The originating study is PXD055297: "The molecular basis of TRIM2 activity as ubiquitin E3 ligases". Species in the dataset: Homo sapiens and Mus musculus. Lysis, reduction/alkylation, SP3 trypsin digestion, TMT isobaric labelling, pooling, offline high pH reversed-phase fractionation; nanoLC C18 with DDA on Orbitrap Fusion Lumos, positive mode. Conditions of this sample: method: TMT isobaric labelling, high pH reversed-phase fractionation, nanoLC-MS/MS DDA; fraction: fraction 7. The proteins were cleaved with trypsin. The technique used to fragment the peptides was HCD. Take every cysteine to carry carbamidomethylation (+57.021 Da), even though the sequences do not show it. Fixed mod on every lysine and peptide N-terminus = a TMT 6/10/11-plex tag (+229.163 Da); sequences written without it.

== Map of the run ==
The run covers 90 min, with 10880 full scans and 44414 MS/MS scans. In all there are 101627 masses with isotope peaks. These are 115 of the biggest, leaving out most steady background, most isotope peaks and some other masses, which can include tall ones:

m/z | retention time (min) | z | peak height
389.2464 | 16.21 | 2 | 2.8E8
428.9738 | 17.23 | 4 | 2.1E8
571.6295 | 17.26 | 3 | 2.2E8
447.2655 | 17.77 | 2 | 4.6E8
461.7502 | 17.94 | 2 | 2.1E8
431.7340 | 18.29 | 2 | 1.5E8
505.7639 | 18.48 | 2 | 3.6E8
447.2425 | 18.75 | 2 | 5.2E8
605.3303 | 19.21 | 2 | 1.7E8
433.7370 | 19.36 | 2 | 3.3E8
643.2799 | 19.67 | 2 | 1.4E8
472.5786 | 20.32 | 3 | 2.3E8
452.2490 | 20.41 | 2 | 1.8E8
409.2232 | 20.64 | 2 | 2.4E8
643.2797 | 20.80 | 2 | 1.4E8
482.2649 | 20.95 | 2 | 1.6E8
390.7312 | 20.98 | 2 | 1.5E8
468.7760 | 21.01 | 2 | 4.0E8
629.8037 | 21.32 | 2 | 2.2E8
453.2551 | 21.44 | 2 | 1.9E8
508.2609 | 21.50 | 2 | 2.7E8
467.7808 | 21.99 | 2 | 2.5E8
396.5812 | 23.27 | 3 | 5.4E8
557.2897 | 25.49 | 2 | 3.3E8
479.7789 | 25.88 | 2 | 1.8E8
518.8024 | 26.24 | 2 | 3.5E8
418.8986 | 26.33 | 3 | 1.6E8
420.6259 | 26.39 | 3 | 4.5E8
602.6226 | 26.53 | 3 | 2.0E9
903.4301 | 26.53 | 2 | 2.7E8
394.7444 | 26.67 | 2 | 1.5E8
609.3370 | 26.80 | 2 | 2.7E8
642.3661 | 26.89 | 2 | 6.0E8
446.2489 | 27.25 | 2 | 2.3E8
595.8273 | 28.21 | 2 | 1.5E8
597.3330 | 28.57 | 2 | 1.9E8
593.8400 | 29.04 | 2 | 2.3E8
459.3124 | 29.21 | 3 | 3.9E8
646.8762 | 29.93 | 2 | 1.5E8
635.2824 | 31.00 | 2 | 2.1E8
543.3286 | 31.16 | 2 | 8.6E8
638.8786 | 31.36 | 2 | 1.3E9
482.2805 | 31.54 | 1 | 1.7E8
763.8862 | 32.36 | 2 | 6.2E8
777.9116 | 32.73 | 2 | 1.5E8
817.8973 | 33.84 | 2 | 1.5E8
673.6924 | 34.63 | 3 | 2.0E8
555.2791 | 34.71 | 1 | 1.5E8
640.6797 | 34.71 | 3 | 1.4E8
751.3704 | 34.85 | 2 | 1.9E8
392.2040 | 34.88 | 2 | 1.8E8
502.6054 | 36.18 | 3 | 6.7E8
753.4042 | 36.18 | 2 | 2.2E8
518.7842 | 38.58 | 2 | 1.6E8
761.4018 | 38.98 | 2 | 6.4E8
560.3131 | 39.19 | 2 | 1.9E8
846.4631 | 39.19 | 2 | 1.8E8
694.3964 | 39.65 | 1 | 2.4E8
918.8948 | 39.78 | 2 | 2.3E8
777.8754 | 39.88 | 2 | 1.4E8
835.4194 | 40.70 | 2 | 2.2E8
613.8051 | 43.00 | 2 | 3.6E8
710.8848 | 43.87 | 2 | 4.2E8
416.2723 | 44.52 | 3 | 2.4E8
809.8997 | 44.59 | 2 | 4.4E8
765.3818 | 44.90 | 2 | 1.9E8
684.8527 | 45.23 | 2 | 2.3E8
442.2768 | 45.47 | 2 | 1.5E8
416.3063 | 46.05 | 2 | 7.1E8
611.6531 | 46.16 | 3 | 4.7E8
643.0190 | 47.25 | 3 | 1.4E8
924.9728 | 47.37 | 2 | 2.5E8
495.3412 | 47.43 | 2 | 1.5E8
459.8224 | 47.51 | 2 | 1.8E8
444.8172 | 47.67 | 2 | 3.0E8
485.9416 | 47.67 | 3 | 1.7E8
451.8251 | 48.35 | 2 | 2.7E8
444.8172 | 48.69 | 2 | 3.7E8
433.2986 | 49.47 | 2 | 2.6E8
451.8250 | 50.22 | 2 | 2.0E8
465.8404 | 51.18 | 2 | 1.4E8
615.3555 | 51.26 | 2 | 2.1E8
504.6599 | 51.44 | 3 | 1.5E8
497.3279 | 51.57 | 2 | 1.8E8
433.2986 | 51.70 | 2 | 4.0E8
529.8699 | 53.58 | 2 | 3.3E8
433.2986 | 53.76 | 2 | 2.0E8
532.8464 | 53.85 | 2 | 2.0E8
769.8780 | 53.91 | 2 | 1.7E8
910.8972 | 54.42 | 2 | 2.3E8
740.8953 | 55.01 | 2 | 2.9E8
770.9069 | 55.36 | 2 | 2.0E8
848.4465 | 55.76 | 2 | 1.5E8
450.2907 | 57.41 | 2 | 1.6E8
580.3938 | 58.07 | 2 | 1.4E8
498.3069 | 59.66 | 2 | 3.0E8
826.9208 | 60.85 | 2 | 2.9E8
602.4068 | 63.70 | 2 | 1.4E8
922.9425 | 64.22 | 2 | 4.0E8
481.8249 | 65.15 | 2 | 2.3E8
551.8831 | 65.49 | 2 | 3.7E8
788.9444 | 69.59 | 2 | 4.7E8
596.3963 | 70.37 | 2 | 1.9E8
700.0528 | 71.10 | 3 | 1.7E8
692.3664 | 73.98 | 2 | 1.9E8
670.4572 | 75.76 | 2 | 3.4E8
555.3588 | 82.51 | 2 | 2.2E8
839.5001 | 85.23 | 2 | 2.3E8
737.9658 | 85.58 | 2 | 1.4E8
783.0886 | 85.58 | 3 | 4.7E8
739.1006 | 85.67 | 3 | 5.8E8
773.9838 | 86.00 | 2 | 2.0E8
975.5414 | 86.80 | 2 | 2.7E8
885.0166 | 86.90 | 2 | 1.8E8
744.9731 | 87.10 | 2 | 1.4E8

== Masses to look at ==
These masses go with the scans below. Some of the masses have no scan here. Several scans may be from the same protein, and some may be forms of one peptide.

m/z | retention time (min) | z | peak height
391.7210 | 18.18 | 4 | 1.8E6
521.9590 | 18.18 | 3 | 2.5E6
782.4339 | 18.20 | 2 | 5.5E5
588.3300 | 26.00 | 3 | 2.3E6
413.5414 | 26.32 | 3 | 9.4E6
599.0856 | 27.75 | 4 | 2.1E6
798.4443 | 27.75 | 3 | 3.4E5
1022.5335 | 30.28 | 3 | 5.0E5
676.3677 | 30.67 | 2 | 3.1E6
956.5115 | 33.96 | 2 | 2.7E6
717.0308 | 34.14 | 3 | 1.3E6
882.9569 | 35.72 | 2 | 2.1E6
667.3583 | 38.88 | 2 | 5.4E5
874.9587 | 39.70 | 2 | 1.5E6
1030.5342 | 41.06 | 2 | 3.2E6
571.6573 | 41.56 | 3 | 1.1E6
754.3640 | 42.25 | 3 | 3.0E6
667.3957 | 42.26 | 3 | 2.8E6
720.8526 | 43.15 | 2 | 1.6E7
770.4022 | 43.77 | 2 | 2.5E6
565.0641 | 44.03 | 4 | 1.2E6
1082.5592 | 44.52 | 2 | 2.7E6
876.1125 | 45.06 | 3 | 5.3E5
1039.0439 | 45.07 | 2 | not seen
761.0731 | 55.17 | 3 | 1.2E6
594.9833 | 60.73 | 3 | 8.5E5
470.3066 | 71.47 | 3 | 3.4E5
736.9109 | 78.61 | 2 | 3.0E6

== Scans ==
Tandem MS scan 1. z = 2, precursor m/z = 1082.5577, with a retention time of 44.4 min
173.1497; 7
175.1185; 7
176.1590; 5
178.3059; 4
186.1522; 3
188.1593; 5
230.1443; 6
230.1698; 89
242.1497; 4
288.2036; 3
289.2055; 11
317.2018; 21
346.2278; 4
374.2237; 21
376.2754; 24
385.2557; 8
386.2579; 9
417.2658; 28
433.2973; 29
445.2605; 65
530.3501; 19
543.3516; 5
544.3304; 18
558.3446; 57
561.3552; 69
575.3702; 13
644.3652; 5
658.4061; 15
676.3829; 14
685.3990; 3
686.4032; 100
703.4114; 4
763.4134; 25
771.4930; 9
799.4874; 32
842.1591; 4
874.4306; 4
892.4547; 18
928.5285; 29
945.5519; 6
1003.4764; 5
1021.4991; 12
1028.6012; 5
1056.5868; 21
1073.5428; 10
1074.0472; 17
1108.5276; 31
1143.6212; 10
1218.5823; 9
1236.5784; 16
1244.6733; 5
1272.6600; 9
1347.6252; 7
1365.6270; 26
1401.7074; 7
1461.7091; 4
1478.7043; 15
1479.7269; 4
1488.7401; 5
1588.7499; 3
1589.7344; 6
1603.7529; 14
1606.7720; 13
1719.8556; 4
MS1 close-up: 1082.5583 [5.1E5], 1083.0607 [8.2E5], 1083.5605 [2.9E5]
Identified fragments: 376.2754 is y(1); 433.2973 is y(2); 561.3552 is y(3); 676.3829 is y(4); 763.4134 is y(5); 892.4547 is y(6); 1021.4991 is y(7); 1108.5276 is y(8); 1236.5784 is y(9); 1365.6270 is y(10); 1478.7043 is y(11); 1606.7720 is y(12); 1719.8556 is y(13); 317.2018 is b(1); 374.2237 is b(2); 445.2605 is b(3); 558.3446 is b(4); 686.4032 is b(5); 799.4874 is b(6); 928.5285 is b(7); 1056.5868 is b(8); 1143.6212 is b(9); 1272.6600 is b(10); 1401.7074 is b(11); 1488.7401 is b(12); 1603.7529 is b(13); 544.3304 is y(3)-NH3; 1218.5823 is y(9)-H2O; 1347.6252 is y(10)-H2O; 1588.7499 is y(12)-H2O; 1589.7344 is y(12)-NH3; 289.2055 is a(1); 346.2278 is a(2); 417.2658 is a(3); 530.3501 is a(4); 658.4061 is a(5); 771.4930 is a(6); 1244.6733 is a(10); 1074.0472 is prec-NH3++; 242.1497 is LQ internal; 230.1698 is intact tag
Proposed peptide: SGALQIEQSEESDQGK, 99%

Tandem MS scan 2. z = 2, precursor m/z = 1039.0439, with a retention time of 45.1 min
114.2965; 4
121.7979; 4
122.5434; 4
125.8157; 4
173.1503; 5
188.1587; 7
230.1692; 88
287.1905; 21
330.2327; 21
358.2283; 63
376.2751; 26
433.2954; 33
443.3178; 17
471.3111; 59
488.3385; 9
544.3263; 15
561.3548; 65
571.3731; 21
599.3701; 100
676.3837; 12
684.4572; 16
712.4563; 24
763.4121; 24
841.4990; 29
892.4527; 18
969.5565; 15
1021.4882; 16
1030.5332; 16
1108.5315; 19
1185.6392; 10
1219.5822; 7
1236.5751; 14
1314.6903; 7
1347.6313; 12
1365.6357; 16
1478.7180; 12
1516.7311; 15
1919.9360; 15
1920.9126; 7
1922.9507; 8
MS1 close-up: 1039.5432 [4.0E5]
Against scan 1, the neutral mass is about 87.03 Da lighter. The peaks in common include scan 1's y(4), y(5), y(6), y(7), y(8), y(9), y(10) and y(11). Shifted by that mass: scan 1's b(2) to 287.1905 (b(1) here), b(3) to 358.2283 (b(2) here), b(4) to 471.3111 (b(3) here), b(5) to 599.3701 (b(4) here), b(6) to 712.4563 (b(5) here).
Identified fragments: 376.2751 is y(1); 433.2954 is y(2); 561.3548 is y(3); 676.3837 is y(4); 763.4121 is y(5); 892.4527 is y(6); 1021.4882 is y(7); 1108.5315 is y(8); 1236.5751 is y(9); 1365.6357 is y(10); 1478.7180 is y(11); 287.1905 is b(1); 358.2283 is b(2); 471.3111 is b(3); 599.3701 is b(4); 712.4563 is b(5); 841.4990 is b(6); 969.5565 is b(7); 1185.6392 is b(9); 1314.6903 is b(10); 1516.7311 is b(12); 544.3263 is y(3)-NH3; 1347.6313 is y(10)-H2O; 330.2327 is a(2); 443.3178 is a(3); 571.3731 is a(4); 684.4572 is a(5); 1030.5332 is prec-NH3++; 230.1692 is intact tag
Proposed peptide: GALQIEQSEESDQGK, 99%

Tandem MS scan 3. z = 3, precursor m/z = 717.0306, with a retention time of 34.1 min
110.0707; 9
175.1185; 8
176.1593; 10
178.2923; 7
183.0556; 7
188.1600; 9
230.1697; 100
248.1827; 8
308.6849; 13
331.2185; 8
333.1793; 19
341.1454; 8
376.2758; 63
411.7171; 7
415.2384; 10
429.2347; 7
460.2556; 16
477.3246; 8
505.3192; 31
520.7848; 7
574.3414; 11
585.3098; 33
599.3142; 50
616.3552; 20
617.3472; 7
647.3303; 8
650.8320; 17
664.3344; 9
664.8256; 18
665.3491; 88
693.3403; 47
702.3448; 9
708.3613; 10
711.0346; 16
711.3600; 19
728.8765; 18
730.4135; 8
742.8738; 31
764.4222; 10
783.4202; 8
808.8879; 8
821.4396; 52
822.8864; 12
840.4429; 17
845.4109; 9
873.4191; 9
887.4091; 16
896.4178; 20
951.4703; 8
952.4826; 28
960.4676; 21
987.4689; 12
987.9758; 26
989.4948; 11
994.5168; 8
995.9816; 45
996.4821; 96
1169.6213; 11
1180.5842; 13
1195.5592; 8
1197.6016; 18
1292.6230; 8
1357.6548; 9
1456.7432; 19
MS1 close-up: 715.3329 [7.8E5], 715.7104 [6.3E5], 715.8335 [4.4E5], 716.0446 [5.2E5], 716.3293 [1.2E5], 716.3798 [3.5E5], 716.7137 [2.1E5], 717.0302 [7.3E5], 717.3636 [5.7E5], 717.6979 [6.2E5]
Identified fragments: 376.2758 is y(1); 505.3192 is y(2); 665.3491 is y(3); 333.1793 is y(3)++; 764.4222 is y(4); 821.4396 is y(5); 952.4826 is y(6); 1195.5592 is y(9); 1292.6230 is y(10); 845.4109 is y(14)++; 331.2185 is b(1); 460.2556 is b(2); 616.3552 is b(3); 308.6849 is b(3)++; 429.2347 is b(6)++; 1197.6016 is b(10); 599.3142 is b(10)++; 664.8256 is b(11)++; 693.3403 is b(12)++; 742.8738 is b(13)++; 822.8864 is b(14)++; 887.4091 is b(15)++; 647.3303 is y(3)-H2O; 783.4202 is b(5)-NH3; 840.4429 is b(6)-NH3; 994.5168 is b(8)-NH3; 1180.5842 is b(10)-NH3; 711.0346 is prec-H2O+++; 711.3600 is prec-NH3+++; 341.1454 is PGGE internal; 230.1697 is intact tag
Proposed peptide: TERPSGPGGEMGVCEK, 99%

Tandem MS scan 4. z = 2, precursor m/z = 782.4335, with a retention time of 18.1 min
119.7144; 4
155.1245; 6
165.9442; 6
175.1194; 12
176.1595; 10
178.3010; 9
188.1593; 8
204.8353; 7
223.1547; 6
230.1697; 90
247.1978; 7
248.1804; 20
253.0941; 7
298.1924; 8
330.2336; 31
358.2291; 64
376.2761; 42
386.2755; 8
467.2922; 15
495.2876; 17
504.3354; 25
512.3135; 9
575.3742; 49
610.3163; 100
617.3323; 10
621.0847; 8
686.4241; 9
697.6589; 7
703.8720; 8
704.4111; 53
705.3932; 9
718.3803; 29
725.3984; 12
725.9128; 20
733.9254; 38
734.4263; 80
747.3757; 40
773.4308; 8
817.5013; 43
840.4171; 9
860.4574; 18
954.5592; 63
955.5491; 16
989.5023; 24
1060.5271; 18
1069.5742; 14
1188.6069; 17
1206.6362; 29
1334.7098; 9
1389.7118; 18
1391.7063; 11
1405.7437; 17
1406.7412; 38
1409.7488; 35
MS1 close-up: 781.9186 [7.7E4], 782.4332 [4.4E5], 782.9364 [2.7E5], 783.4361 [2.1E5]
Identified fragments: 376.2761 is y(1); 504.3354 is y(2); 575.3742 is y(3); 704.4111 is y(4); 817.5013 is y(5); 954.5592 is y(6); 1069.5742 is y(7); 1206.6362 is y(8); 358.2291 is b(1); 495.2876 is b(2); 610.3163 is b(3); 747.3757 is b(4); 860.4574 is b(5); 989.5023 is b(6); 1060.5271 is b(7); 1188.6069 is b(8); 330.2336 is a(1); 467.2922 is a(2); 773.4308 is prec-H2O++; 253.0941 is HD internal; 230.1697 is intact tag
Proposed peptide: QHDHLEAQK, 99%

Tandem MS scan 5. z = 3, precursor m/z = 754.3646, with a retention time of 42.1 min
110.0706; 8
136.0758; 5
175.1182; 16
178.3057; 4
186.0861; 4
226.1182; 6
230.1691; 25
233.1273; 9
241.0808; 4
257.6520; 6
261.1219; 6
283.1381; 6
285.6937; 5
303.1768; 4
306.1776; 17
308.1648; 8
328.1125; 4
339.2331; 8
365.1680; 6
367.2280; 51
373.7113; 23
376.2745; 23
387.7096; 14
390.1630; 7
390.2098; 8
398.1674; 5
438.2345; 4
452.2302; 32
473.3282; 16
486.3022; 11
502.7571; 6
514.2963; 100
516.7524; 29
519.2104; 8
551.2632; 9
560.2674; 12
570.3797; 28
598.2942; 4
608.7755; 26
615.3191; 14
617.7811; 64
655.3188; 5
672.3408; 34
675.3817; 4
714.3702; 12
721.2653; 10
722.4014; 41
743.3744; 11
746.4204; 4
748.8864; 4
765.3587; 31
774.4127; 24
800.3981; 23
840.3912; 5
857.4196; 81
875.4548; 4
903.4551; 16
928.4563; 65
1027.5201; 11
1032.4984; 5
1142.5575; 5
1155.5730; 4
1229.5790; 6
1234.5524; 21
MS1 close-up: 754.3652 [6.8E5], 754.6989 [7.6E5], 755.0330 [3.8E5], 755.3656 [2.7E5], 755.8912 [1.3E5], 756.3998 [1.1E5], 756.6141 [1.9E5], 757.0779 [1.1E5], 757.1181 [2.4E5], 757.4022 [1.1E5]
Identified fragments: 175.1182 is y(1); 303.1768 is y(2); 390.2098 is y(3); 615.3191 is y(5); 308.1648 is y(5)++; 672.3408 is y(6); 743.3744 is y(7); 800.3981 is y(8); 857.4196 is y(9); 928.4563 is y(10); 1027.5201 is y(11); 1142.5575 is y(12); 1229.5790 is y(13); 367.2280 is b(1); 514.2963 is b(2); 257.6520 is b(2)++; 306.1776 is b(3)++; 774.4127 is b(4); 387.7096 is b(4)++; 903.4551 is b(5); 452.2302 is b(5)++; 1032.4984 is b(6); 516.7524 is b(6)++; 560.2674 is b(7)++; 1234.5524 is b(8); 617.7811 is b(8)++; 598.2942 is y(5)-NH3; 655.3188 is y(6)-NH3; 840.3912 is y(9)-NH3; 551.2632 is b(7)-H2O++; 608.7755 is b(8)-H2O++; 339.2331 is a(1); 486.3022 is a(2); 746.4204 is a(4); 875.4548 is a(5); 186.0861 is AGG internal; 226.1182 is PQ internal; 233.1273 is PY-CO internal; 261.1219 is PY internal; 283.1381 is GPQ internal; 390.1630 is PYE internal; 519.2104 is PYEE internal; 721.2653 is PYEESD internal; 110.0706 is immonium H; 136.0758 is immonium Y; 230.1691 is intact tag
Proposed peptide: HFPYEESDVAGGAGPQSQR, 99%

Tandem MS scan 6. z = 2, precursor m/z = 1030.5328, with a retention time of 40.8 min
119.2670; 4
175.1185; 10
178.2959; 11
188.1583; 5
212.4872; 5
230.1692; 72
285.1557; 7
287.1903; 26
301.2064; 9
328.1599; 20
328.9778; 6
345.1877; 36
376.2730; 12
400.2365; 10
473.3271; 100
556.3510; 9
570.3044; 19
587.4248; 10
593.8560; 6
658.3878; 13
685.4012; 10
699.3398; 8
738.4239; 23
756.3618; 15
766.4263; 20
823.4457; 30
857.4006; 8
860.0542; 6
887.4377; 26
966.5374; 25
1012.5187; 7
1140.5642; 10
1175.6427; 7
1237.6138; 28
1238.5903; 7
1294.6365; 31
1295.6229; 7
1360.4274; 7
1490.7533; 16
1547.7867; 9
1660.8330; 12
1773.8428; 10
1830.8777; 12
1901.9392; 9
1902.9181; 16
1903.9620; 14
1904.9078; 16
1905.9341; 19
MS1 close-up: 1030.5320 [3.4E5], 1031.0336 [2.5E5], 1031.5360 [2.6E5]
Identified fragments: 175.1185 is y(1); 345.1877 is y(3); 699.3398 is y(7); 756.3618 is y(8); 857.4006 is y(9); 1140.5642 is y(12); 1237.6138 is y(13); 1294.6365 is y(14); 1490.7533 is y(16); 1547.7867 is y(17); 1660.8330 is y(18); 887.4377 is y(19)++; 287.1903 is b(1); 400.2365 is b(2); 570.3044 is b(4); 766.4263 is b(6); 823.4457 is b(7); 328.1599 is y(3)-NH3; 230.1692 is intact tag
Proposed peptide: GP(ox)P(ox)GPVGPP(ox)GLTGPAGEP(ox)GR, 75%

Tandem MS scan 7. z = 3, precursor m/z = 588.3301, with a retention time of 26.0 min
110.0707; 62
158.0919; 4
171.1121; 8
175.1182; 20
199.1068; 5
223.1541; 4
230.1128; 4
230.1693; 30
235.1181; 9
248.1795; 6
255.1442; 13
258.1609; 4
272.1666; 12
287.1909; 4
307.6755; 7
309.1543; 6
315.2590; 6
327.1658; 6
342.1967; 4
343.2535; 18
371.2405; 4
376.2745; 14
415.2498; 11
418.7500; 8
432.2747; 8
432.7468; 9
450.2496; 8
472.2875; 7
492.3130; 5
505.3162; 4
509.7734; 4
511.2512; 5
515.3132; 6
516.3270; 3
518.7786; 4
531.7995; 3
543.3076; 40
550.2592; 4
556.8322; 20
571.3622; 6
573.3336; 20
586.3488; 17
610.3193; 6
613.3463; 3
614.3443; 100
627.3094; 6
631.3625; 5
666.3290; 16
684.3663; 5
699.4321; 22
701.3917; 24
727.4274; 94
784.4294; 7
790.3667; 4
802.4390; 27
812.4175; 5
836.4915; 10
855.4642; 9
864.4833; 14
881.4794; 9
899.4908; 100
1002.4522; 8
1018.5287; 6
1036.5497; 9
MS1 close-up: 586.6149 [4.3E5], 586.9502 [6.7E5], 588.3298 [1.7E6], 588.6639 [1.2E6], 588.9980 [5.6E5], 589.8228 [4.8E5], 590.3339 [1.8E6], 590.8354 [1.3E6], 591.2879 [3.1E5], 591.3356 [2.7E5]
Identified fragments: 175.1182 is y(1); 371.2405 is y(3); 472.2875 is y(4); 573.3336 is y(5); 701.3917 is y(6); 802.4390 is y(7); 899.4908 is y(8); 450.2496 is y(8)++; 1036.5497 is y(9); 518.7786 is y(9)++; 287.1909 is b(1); 415.2498 is b(2); 543.3076 is b(3); 614.3443 is b(4); 727.4274 is b(5); 864.4833 is b(6); 432.7468 is b(6)++; 531.7995 is b(8)++; 158.0919 is y(1)-NH3; 255.1442 is y(2)-NH3; 684.3663 is y(6)-NH3; 342.1967 is y(6)-H2O++; 784.4294 is y(7)-H2O; 881.4794 is y(8)-H2O; 509.7734 is y(9)-H2O++; 515.3132 is a(3); 586.3488 is a(4); 699.4321 is a(5); 836.4915 is a(6); 171.1121 is PT-CO internal; 199.1068 is PT internal; 230.1128 is TQ internal; 235.1181 is HP internal; 309.1543 is PTQ-H2O internal; 327.1658 is PTQ internal; 110.0707 is immonium H; 230.1693 is intact tag
Proposed peptide: GQQALHPTQTTVPR, 99%

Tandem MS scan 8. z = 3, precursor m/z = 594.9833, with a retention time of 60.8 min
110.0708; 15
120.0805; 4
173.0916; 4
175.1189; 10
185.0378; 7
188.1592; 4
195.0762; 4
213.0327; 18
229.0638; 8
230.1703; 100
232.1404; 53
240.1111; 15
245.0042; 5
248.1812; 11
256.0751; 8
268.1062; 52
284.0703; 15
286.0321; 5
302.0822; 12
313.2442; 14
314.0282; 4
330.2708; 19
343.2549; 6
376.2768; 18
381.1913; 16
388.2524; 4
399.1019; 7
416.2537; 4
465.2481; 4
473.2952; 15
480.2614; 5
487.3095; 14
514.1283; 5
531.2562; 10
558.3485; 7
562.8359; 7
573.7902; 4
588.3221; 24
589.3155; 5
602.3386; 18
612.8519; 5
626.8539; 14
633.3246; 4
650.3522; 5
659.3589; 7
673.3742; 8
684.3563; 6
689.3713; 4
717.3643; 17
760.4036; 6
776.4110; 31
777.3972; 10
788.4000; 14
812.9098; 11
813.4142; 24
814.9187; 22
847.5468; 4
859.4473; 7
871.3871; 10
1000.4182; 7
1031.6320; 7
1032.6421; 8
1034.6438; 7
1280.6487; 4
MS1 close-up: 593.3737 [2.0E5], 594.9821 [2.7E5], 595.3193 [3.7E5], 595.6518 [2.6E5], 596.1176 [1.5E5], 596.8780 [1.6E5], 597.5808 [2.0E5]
Identified fragments: 175.1189 is y(1); 232.1404 is y(2); 531.2562 is y(5); 684.3563 is y(10)++; 416.2537 is b(1); 650.3522 is b(3); 626.8539 is b(6)++; 776.4110 is b(9)++; 388.2524 is a(1); 589.3155 is prec-NH3+++; 120.0805 is immonium F; 230.1703 is intact tag
Proposed peptide: WSFMNKPSDGR, 99%

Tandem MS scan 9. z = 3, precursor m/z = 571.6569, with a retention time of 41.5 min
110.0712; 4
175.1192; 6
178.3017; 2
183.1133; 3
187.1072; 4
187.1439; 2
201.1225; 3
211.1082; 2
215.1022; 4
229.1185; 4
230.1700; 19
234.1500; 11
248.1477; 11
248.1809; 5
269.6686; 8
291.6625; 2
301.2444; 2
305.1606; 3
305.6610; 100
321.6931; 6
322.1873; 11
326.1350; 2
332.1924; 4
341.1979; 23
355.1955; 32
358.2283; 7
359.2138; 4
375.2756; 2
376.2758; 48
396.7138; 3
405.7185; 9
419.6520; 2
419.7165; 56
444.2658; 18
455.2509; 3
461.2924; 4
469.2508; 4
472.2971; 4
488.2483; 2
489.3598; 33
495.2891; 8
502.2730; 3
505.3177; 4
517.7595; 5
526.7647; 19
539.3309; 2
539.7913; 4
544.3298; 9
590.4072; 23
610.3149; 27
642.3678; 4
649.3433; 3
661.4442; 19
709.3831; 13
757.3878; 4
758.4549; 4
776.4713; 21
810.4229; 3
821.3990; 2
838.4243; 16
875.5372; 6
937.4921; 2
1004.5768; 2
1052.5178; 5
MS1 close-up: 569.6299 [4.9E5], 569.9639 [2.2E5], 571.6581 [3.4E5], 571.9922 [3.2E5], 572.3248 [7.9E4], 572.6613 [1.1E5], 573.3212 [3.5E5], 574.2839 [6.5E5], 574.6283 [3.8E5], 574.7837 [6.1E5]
Identified fragments: 376.2758 is y(1); 489.3598 is y(2); 590.4072 is y(3); 661.4442 is y(4); 776.4713 is y(5); 875.5372 is y(6); 1004.5768 is y(7); 358.2283 is b(1); 495.2891 is b(2); 248.1477 is b(2)++; 610.3149 is b(3); 305.6610 is b(3)++; 709.3831 is b(4); 355.1955 is b(4)++; 838.4243 is b(5); 419.7165 is b(5)++; 937.4921 is b(6); 469.2508 is b(6)++; 1052.5178 is b(7); 526.7647 is b(7)++; 758.4549 is y(5)-H2O; 821.3990 is b(5)-NH3; 517.7595 is b(7)-H2O++; 187.1072 is DV-CO internal; 201.1225 is VE-CO internal; 211.1082 is VE-H2O internal; 215.1022 is DV internal; 229.1185 is VE internal; 110.0712 is immonium H; 230.1700 is intact tag
Proposed peptide: QHDVEVDATLK, 99%

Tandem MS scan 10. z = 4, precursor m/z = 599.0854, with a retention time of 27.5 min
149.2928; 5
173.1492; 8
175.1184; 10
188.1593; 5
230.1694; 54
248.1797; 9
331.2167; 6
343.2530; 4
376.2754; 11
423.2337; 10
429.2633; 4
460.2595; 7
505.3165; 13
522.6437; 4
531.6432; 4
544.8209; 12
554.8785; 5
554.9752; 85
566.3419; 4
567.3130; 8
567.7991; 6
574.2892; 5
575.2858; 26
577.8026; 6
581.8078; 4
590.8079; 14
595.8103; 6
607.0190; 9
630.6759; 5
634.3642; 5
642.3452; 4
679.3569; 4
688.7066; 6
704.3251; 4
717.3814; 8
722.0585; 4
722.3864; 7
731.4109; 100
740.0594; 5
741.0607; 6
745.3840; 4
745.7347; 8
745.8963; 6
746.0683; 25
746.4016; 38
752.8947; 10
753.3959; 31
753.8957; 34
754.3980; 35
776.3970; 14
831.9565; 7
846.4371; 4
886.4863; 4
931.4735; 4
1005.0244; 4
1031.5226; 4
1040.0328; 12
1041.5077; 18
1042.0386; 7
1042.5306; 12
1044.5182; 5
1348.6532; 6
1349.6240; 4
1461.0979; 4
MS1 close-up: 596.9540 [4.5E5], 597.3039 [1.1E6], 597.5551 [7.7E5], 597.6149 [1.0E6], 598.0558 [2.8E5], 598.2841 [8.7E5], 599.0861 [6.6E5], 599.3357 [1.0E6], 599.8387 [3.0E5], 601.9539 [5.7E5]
Identified fragments: 376.2754 is y(1); 505.3165 is y(2); 634.3642 is y(3); 731.4109 is y(4); 846.4371 is y(5); 607.0190 is y(9)+++; 331.2167 is b(1); 460.2595 is b(2); 575.2858 is b(3); 704.3251 is b(4); 595.8103 is b(6)++; 831.9565 is b(8)++; 554.9752 is b(8)+++; 230.1694 is intact tag
Proposed peptide: TEDEKEKDPEEK, 99%

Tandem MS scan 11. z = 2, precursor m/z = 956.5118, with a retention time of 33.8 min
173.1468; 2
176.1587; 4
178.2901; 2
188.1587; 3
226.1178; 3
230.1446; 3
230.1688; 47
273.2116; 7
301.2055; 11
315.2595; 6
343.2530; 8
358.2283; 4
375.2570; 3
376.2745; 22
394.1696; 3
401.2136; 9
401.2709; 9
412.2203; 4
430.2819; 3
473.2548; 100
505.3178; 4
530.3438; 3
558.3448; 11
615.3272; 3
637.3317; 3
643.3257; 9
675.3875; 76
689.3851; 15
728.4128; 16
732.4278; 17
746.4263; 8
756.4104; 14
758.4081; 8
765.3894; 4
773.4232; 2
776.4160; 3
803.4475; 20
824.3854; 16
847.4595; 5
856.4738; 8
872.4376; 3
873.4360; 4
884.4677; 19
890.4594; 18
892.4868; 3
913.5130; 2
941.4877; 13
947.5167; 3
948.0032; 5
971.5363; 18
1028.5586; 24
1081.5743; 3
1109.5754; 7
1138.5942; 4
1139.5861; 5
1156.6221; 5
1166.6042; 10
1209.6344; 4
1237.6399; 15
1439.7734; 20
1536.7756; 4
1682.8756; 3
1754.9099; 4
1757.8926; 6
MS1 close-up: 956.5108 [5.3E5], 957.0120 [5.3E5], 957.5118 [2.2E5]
Identified fragments: 376.2745 is y(1); 505.3178 is y(2); 675.3875 is y(4); 746.4263 is y(5); 803.4475 is y(6); 971.5363 is y(8); 1028.5586 is y(9); 1156.6221 is y(10); 1439.7734 is y(13); 301.2055 is b(1); 358.2283 is b(2); 473.2548 is b(3); 643.3257 is b(5); 756.4104 is b(6); 884.4677 is b(7); 941.4877 is b(8); 1109.5754 is b(10); 1166.6042 is b(11); 1237.6399 is b(12); 728.4128 is y(5)-H2O; 856.4738 is y(7)-H2O; 1138.5942 is y(10)-H2O; 1139.5861 is y(10)-NH3; 273.2116 is a(1); 615.3272 is a(5); 947.5167 is prec-H2O++; 948.0032 is prec-NH3++; 226.1178 is GPA internal; 412.2203 is P(ox)GLQ internal; 230.1688 is intact tag
Proposed peptide: AGDP(ox)GLQGPAGAP(ox)GEK, 75%

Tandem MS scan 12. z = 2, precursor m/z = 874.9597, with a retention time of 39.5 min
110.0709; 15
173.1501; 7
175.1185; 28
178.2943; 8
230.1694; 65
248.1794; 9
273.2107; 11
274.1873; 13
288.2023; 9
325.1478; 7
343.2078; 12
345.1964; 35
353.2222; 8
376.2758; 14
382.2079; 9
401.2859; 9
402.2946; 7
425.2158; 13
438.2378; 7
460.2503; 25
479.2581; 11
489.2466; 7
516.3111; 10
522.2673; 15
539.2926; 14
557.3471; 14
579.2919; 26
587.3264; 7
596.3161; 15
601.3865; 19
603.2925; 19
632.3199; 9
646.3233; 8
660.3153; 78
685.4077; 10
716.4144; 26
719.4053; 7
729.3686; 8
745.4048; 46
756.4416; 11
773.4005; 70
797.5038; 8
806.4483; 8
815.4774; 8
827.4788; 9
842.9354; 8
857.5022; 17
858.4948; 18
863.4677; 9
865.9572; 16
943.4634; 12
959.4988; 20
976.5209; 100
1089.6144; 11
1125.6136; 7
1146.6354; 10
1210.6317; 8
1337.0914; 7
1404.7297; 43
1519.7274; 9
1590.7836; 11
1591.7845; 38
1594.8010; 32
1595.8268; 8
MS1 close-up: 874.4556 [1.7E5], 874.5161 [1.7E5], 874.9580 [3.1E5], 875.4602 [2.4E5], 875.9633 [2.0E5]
Identified fragments: 175.1185 is y(1); 539.2926 is y(5); 596.3161 is y(6); 806.4483 is y(8); 863.4677 is y(9); 976.5209 is y(10); 1089.6144 is y(11); 1146.6354 is y(12); 1404.7297 is y(15); 345.1964 is b(1); 489.2466 is b(3); 603.2925 is b(4); 660.3153 is b(5); 773.4005 is b(6); 943.4634 is b(8); 1210.6317 is b(11); 425.2158 is y(4)-NH3; 522.2673 is y(5)-NH3; 579.2919 is y(6)-NH3; 959.4988 is y(10)-NH3; 632.3199 is a(5); 745.4048 is a(6); 865.9572 is prec-H2O++; 325.1478 is GPP(ox)G internal; 438.2378 is P(ox)GPIG internal; 230.1694 is intact tag
Proposed peptide: DGSNGIP(ox)GPIGPP(ox)GPR, 70%

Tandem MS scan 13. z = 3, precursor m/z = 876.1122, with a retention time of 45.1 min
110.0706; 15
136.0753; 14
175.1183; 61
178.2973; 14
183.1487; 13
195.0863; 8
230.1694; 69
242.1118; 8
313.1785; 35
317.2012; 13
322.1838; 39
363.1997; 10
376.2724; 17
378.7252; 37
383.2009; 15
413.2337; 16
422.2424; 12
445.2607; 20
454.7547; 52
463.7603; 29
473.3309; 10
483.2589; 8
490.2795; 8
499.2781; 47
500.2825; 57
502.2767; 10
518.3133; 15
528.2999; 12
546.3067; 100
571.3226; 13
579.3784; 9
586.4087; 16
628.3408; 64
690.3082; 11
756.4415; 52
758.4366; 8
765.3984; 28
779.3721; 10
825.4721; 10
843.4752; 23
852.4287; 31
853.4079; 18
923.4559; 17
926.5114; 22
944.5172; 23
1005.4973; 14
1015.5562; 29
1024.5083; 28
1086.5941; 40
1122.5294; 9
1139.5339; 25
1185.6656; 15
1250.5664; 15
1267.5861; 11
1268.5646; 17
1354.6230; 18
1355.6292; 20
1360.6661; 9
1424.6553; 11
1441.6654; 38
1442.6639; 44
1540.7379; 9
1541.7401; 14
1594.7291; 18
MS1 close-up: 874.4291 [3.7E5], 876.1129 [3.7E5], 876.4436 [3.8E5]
Identified fragments: 175.1183 is y(1); 500.2825 is y(4); 571.3226 is y(5); 628.3408 is y(6); 765.3984 is y(7); 383.2009 is y(7)++; 852.4287 is y(8); 923.4559 is y(9); 1024.5083 is y(10); 1139.5339 is y(11); 1267.5861 is y(12); 1354.6230 is y(13); 1441.6654 is y(14); 1540.7379 is y(15); 317.2012 is b(1); 445.2607 is b(2); 546.3067 is b(3); 756.4415 is b(5); 843.4752 is b(6); 944.5172 is b(7); 1015.5562 is b(8); 1086.5941 is b(9); 1185.6656 is b(10); 483.2589 is y(4)-NH3; 1122.5294 is y(11)-NH3; 1250.5664 is y(12)-NH3; 1424.6553 is y(14)-NH3; 1594.7291 is y(16)-NH3; 528.2999 is b(3)-H2O; 825.4721 is b(6)-H2O; 926.5114 is b(7)-H2O; 518.3133 is a(3); 195.0863 is HG internal; 110.0706 is immonium H; 230.1694 is intact tag; 1355.6292 is y(13) M+1; 1442.6639 is y(14) M+1; 1541.7401 is y(15) M+1
Proposed peptide: SQTPLSTAAVSSQDTASHGAPLDR, 99%

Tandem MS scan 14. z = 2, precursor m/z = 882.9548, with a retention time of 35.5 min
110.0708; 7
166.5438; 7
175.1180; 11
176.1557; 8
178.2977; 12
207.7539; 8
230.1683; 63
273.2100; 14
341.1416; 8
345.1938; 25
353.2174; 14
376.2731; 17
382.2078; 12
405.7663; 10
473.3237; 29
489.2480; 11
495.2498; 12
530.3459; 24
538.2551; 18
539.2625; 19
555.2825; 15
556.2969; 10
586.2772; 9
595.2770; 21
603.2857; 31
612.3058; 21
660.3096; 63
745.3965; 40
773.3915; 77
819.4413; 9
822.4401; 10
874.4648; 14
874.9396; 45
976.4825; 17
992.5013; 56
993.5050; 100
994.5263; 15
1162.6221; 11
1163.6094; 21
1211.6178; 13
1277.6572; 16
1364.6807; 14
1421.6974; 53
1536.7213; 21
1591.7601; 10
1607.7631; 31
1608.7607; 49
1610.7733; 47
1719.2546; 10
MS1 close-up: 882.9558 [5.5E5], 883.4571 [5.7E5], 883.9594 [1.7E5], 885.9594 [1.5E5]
Identified fragments: 175.1180 is y(1); 555.2825 is y(5); 612.3058 is y(6); 822.4401 is y(8); 992.5013 is y(10); 1162.6221 is y(12); 345.1938 is b(1); 489.2480 is b(3); 603.2857 is b(4); 660.3096 is b(5); 773.3915 is b(6); 538.2551 is y(5)-NH3; 595.2770 is y(6)-NH3; 745.3965 is a(6); 341.1416 is GP(ox)P(ox)G internal; 230.1683 is intact tag
Proposed peptide: DGSNGIP(ox)GPIGP(ox)P(ox)GPR, 35%; else DGSNGIP(ox)GPIGPP(ox)GP(ox)R, 35%

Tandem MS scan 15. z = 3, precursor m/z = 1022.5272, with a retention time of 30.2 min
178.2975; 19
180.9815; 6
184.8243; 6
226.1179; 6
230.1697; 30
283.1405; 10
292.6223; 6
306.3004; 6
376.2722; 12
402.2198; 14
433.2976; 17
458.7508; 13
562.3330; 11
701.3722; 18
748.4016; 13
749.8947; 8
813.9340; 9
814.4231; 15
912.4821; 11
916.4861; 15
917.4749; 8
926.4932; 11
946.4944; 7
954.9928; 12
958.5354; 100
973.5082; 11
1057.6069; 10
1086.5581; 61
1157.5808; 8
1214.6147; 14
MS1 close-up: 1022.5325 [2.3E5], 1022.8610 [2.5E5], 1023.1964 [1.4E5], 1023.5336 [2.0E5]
Identified fragments: 376.2722 is y(1); 433.2976 is y(2); 562.3330 is y(3); 748.4016 is y(5); 916.4861 is y(7); 458.7508 is y(7)++; 973.5082 is y(8); 1086.5581 is y(9); 1157.5808 is y(10); 1214.6147 is y(11); 402.2198 is b(2); 1057.6069 is b(6); 701.3722 is b(10)++; 749.8947 is b(11)++; 813.9340 is b(13)++; 926.4932 is b(15)++; 954.9928 is b(16)++; 917.4749 is b(15)-H2O++; 946.4944 is b(16)-NH3++; 226.1179 is PQ internal; 283.1405 is GPQ internal; 230.1697 is intact tag
Proposed peptide: GDQGP(ox)KGETGPAGPQGAP(ox)GPAGEEGK, 70%

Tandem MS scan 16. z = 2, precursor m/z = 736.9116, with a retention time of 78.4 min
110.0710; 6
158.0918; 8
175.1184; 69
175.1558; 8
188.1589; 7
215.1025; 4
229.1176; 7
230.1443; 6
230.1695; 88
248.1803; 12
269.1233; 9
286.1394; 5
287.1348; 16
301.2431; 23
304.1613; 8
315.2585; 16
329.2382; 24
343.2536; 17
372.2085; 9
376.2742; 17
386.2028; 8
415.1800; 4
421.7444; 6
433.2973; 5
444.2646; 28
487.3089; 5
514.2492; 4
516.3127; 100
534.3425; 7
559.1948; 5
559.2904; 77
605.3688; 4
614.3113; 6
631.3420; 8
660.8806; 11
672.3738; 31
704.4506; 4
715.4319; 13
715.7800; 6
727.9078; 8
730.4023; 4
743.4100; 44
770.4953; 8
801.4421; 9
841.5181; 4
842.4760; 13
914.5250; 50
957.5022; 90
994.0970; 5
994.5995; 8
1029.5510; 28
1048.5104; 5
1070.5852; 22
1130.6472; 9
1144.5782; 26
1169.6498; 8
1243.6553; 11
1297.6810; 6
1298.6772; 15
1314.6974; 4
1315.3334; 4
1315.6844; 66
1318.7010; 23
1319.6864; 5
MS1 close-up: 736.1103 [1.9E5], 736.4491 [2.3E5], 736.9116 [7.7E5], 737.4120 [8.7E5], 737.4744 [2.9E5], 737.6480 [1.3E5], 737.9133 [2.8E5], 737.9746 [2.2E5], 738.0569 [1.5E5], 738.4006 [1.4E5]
Identified fragments: 175.1184 is y(1); 304.1613 is y(2); 516.3127 is y(4); 631.3420 is y(5); 343.2536 is b(1); 842.4760 is b(5); 957.5022 is b(6); 1070.5852 is b(7); 1169.6498 is b(8); 158.0918 is y(1)-NH3; 287.1348 is y(2)-NH3; 386.2028 is y(3)-NH3; 614.3113 is y(5)-NH3; 315.2585 is a(1); 727.9078 is prec-H2O++; 230.1695 is intact tag
Proposed peptide: LELQEDIVER, 98%

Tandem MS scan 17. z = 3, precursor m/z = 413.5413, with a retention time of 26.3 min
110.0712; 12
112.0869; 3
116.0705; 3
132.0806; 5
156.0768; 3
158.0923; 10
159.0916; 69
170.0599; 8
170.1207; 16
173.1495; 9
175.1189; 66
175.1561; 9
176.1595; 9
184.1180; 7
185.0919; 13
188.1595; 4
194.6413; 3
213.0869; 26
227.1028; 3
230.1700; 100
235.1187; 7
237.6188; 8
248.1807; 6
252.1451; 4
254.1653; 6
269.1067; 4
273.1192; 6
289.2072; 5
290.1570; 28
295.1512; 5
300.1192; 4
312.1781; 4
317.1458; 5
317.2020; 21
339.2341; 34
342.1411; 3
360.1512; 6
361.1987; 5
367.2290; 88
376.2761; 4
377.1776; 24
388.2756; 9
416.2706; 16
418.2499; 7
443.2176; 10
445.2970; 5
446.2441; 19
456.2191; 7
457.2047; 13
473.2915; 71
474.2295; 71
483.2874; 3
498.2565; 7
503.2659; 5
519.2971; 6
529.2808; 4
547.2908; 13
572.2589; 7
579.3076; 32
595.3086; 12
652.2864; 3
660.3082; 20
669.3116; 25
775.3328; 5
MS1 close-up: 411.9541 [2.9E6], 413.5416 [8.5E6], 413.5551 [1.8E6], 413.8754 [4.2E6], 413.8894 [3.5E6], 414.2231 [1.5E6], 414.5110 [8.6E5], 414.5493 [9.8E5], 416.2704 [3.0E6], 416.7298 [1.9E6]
Identified fragments: 175.1189 is y(1); 377.1776 is y(3); 474.2295 is y(4); 237.6188 is y(4)++; 660.3082 is y(5); 775.3328 is y(6); 367.2290 is b(1); 184.1180 is b(1)++; 579.3076 is b(3); 290.1570 is b(3)++; 158.0923 is y(1)-NH3; 273.1192 is y(2)-NH3; 360.1512 is y(3)-NH3; 456.2191 is y(4)-H2O; 457.2047 is y(4)-NH3; 339.2341 is a(1); 185.0919 is PS internal; 213.0869 is PD internal; 300.1192 is PSD internal; 110.0712 is immonium H; 112.0869 is immonium R-NH3; 159.0916 is immonium W; 230.1700 is intact tag
Proposed peptide: HPDWPSDR, 99%

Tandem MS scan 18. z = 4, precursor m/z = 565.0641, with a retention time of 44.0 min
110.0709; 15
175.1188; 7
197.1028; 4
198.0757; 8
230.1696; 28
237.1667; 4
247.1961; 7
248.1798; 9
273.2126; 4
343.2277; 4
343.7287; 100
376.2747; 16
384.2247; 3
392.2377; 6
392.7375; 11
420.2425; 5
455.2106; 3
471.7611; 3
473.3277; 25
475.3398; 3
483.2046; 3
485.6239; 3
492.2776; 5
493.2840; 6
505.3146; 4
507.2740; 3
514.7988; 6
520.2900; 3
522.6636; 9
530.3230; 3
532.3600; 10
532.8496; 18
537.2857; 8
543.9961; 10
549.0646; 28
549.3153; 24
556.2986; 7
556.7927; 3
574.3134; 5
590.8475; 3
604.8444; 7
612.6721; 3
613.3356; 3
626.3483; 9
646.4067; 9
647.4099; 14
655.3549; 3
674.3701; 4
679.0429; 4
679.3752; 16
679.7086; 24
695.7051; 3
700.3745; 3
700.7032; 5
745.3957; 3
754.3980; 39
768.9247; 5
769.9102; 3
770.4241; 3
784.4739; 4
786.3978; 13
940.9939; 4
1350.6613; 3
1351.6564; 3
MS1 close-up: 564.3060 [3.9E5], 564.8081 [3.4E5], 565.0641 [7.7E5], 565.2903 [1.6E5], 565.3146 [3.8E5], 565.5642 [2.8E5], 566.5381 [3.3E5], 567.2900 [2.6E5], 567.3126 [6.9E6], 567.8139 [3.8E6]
Identified fragments: 376.2747 is y(1); 473.3277 is y(2); 237.1667 is y(2)++; 343.7287 is y(4)++; 493.2840 is y(7)++; 613.3356 is y(12)+++; 420.2425 is b(1); 507.2740 is b(2); 786.3978 is b(9)++; 392.2377 is y(5)-H2O++; 626.3483 is a(3); 549.0646 is prec-CH4SO++++; 230.1696 is intact tag; 549.3153 is prec-CH4SO++++ M+1
Proposed peptide: W(kyn)SFM(ox)NKPSDGRPK, 90%

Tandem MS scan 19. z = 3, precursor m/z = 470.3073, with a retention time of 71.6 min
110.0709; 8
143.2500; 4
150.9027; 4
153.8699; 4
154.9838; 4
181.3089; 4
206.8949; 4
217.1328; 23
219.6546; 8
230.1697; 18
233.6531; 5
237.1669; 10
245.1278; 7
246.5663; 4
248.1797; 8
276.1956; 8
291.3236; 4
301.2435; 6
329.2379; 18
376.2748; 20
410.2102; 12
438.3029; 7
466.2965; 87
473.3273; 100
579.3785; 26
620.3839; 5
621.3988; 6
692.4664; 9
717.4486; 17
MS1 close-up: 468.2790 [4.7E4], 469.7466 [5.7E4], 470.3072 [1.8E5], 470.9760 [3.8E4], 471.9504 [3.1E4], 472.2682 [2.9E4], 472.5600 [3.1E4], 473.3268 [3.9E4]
Identified fragments: 376.2748 is y(1); 473.3273 is y(2); 237.1669 is y(2)++; 717.4486 is y(4); 329.2379 is b(1); 466.2965 is b(2); 233.6531 is b(2)++; 579.3785 is b(3); 692.4664 is b(4); 301.2435 is a(1); 438.3029 is a(2); 217.1328 is PF-CO internal; 245.1278 is PF internal; 110.0709 is immonium H; 230.1697 is intact tag
Proposed peptide: VHILPFPK, 99%

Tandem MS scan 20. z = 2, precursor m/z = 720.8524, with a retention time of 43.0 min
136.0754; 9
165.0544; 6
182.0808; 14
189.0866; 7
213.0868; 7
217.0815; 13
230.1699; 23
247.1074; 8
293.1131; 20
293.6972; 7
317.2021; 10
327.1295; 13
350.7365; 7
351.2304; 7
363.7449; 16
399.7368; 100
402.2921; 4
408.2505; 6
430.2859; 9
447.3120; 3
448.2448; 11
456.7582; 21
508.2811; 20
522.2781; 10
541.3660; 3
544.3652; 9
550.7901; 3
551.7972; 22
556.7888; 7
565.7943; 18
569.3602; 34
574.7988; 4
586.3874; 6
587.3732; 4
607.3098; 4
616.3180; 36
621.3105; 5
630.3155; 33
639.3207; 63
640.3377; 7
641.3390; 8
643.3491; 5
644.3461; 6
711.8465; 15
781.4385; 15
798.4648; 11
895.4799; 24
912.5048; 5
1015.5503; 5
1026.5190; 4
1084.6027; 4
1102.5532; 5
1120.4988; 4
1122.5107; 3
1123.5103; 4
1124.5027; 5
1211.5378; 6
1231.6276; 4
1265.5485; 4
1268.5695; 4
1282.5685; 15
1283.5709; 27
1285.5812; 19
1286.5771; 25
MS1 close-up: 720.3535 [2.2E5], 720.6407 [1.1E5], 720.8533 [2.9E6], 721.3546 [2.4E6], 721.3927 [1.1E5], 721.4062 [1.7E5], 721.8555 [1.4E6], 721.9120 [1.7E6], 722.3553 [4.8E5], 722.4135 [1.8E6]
Identified fragments: 182.0808 is y(1); 1124.5027 is y(9); 317.2021 is b(1); 430.2859 is b(2); 586.3874 is b(3); 798.4648 is b(5); 399.7368 is b(5)++; 912.5048 is b(6); 456.7582 is b(6)++; 522.2781 is b(7)++; 565.7943 is b(8)++; 630.3155 is b(9)++; 293.1131 is y(2)-H2O; 569.3602 is b(3)-NH3; 781.4385 is b(5)-NH3; 895.4799 is b(6)-NH3; 448.2448 is b(6)-NH3++; 1026.5190 is b(7)-NH3; 556.7888 is b(8)-H2O++; 621.3105 is b(9)-H2O++; 402.2921 is a(2); 711.8465 is prec-H2O++; 189.0866 is SE-CO internal; 213.0868 is PD internal; 217.0815 is SE internal; 327.1295 is PDN internal; 136.0754 is immonium Y; 230.1699 is intact tag
Proposed peptide: SIRPDNMSEY, 99%

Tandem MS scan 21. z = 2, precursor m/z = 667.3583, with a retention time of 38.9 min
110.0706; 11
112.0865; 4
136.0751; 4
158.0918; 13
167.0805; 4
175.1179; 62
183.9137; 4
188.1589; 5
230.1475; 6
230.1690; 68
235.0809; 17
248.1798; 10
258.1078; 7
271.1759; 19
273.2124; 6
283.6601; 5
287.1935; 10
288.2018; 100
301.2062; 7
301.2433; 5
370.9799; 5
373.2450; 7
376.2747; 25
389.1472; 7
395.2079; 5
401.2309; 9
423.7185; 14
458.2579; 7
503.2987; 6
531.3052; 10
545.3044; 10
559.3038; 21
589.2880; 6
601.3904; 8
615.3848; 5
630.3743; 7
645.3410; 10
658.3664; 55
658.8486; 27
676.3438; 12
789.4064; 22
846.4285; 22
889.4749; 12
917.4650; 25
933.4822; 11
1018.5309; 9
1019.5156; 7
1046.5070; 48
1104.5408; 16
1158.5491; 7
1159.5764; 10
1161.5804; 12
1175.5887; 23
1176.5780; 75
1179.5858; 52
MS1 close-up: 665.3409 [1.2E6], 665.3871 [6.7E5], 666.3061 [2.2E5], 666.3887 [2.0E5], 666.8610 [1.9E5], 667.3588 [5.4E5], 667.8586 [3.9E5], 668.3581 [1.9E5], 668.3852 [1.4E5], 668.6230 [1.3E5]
Identified fragments: -
Proposed peptide: unassigned

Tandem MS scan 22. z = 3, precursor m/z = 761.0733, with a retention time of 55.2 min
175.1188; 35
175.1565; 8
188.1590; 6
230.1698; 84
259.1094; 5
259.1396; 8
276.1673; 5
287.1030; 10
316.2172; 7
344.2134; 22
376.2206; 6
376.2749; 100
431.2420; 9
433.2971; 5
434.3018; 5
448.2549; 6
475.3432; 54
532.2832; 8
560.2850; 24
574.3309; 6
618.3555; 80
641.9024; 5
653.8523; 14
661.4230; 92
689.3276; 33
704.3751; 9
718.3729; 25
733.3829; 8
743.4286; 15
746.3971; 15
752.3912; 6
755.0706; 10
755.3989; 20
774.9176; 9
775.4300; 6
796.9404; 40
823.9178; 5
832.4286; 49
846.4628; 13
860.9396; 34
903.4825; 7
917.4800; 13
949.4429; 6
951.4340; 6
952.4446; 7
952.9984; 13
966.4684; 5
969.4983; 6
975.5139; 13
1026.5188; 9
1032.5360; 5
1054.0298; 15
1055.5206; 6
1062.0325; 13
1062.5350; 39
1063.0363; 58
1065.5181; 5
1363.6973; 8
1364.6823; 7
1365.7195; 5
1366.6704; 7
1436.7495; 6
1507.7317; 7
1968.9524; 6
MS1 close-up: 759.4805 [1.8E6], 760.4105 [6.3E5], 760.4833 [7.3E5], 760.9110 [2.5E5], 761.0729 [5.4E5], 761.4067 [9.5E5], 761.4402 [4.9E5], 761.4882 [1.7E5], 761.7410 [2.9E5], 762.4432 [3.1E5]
Identified fragments: 175.1188 is y(1); 276.1673 is y(2); 448.2549 is y(4); 618.3555 is y(6); 733.3829 is y(7); 846.4628 is y(8); 975.5139 is y(9); 796.9404 is y(12)++; 969.4983 is y(15)++; 344.2134 is b(1); 431.2420 is b(2); 560.2850 is b(3); 689.3276 is b(4); 949.4429 is b(6); 653.8523 is b(7)++; 718.3729 is b(8)++; 774.9176 is b(9)++; 832.4286 is b(10)++; 860.9396 is b(11)++; 917.4800 is b(12)++; 952.9984 is b(13)++; 259.1396 is y(2)-NH3; 823.9178 is b(10)-NH3++; 316.2172 is a(1); 532.2832 is a(3); 755.0706 is prec-H2O+++; 755.3989 is prec-NH3+++; 230.1698 is intact tag
Proposed peptide: NSEEPYKEIDGIATTR, 99%

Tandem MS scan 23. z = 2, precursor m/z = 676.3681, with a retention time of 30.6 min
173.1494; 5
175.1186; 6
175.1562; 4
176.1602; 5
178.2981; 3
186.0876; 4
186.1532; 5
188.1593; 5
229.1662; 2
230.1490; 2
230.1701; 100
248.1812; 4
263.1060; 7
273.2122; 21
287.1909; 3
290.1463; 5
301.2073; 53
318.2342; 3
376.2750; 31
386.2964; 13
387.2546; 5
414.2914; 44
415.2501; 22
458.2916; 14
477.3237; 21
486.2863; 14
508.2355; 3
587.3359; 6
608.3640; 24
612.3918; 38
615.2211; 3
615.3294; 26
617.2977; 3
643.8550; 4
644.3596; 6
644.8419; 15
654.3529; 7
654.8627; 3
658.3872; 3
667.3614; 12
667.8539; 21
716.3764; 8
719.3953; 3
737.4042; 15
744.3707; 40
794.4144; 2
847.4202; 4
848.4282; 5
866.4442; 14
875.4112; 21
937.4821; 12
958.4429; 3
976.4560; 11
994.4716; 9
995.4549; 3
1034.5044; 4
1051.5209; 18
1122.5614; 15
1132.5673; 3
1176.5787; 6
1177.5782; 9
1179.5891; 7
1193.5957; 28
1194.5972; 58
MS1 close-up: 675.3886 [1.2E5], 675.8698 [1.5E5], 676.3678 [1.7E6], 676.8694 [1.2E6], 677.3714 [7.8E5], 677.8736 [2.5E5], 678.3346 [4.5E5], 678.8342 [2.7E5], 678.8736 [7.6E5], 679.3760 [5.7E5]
Identified fragments: 376.2750 is y(1); 477.3237 is y(2); 608.3640 is y(3); 737.4042 is y(4); 866.4442 is y(5); 937.4821 is y(6); 1051.5209 is y(7); 301.2073 is b(1); 415.2501 is b(2); 486.2863 is b(3); 615.3294 is b(4); 744.3707 is b(5); 875.4112 is b(6); 976.4560 is b(7); 719.3953 is y(4)-H2O; 848.4282 is y(5)-H2O; 1034.5044 is y(7)-NH3; 958.4429 is b(7)-H2O; 273.2122 is a(1); 387.2546 is a(2); 458.2916 is a(3); 587.3359 is a(4); 716.3764 is a(5); 847.4202 is a(6); 667.3614 is prec-H2O++; 667.8539 is prec-NH3++; 186.0876 is NA internal; 230.1701 is intact tag
Proposed peptide: ANAEEMTK, 99%

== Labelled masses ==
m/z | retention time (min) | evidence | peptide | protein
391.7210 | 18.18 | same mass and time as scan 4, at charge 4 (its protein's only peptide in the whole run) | QHDHLEAQK | Nucb2 (rests on one peptide)
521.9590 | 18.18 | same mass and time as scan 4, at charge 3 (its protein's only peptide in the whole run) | QHDHLEAQK | Nucb2 (rests on one peptide)
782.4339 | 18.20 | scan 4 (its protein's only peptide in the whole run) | QHDHLEAQK | Nucb2 (rests on one peptide)
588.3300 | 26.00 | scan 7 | GQQALHPTQTTVPR | Prr36
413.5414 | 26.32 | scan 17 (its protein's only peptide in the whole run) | HPDWPSDR | Hyal2 (rests on one peptide)
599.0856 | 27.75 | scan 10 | TEDEKEKDPEEK | Hdac1
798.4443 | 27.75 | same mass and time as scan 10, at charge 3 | TEDEKEKDPEEK | Hdac1
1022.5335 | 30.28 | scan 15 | GDQGP(ox)KGETGPAGPQGAP(ox)GPAGEEGK (uncertain) | Col2a1, if the peptide is right
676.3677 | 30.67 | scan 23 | ANAEEMTK | Hdac1
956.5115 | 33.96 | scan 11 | AGDP(ox)GLQGPAGAP(ox)GEK (uncertain) | Col2a1, if the peptide is right
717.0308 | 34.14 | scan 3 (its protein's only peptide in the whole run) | TERPSGPGGEMGVCEK | Trim27 (rests on one peptide)
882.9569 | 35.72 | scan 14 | DGSNGIP(ox)GPIGP(ox)P(ox)GPR (only a guess) | Col2a1, if the peptide is right
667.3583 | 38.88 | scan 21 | unlabelled | -
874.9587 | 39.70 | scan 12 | DGSNGIP(ox)GPIGPP(ox)GPR (uncertain) | Col2a1, if the peptide is right
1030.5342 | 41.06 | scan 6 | GP(ox)P(ox)GPVGPP(ox)GLTGPAGEP(ox)GR (uncertain) | Col2a1, if the peptide is right
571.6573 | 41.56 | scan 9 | QHDVEVDATLK | Col2a1
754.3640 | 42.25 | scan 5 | HFPYEESDVAGGAGPQSQR | Sbf2
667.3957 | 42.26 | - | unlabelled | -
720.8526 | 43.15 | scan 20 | SIRPDNMSEY | Hdac1 (or a close relative)
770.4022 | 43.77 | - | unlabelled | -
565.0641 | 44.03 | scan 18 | W(kyn)SFM(ox)NKPSDGRPK | Ndufv1
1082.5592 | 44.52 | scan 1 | SGALQIEQSEESDQGK | Ptprd (or a close relative)
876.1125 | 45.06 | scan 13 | SQTPLSTAAVSSQDTASHGAPLDR | Rims1
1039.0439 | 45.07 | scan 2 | GALQIEQSEESDQGK | Ptprd (or a close relative)
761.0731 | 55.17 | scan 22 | NSEEPYKEIDGIATTR | Ptprd (or a close relative)
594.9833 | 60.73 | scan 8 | WSFMNKPSDGR | Ndufv1
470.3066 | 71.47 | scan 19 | VHILPFPK | Sbf2
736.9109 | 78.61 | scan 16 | LELQEDIVER | Urb2

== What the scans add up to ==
- Scans 1, 2 and 22: 3 peptides of Isoform J of Receptor-type tyrosine-protein phosphatase delta (Ptprd, Q64487-10). These scans cover residues 180-195 and 353-368 of its 1903 residues. Each could also come from a close relative.
- Scans 5 and 19: 2 peptides of Myotubularin-related protein 13 (Sbf2, E9PXF8). These scans cover residues 488-495 and 1626-1644 of its 1872 residues.
- Scans 8 and 18: 2 peptides of NADH dehydrogenase [ubiquinone] flavoprotein 1, mitochondrial (Ndufv1, Q91YT0). These scans cover residues 99-111 of its 464 residues.
- Scans 10, 20 and 23: 3 peptides of Histone deacetylase 1 (Hdac1, O09106). These scans cover residues 59-66, 78-87 and 445-456 of its 482 residues. 1 of the peptides could also come from a close relative.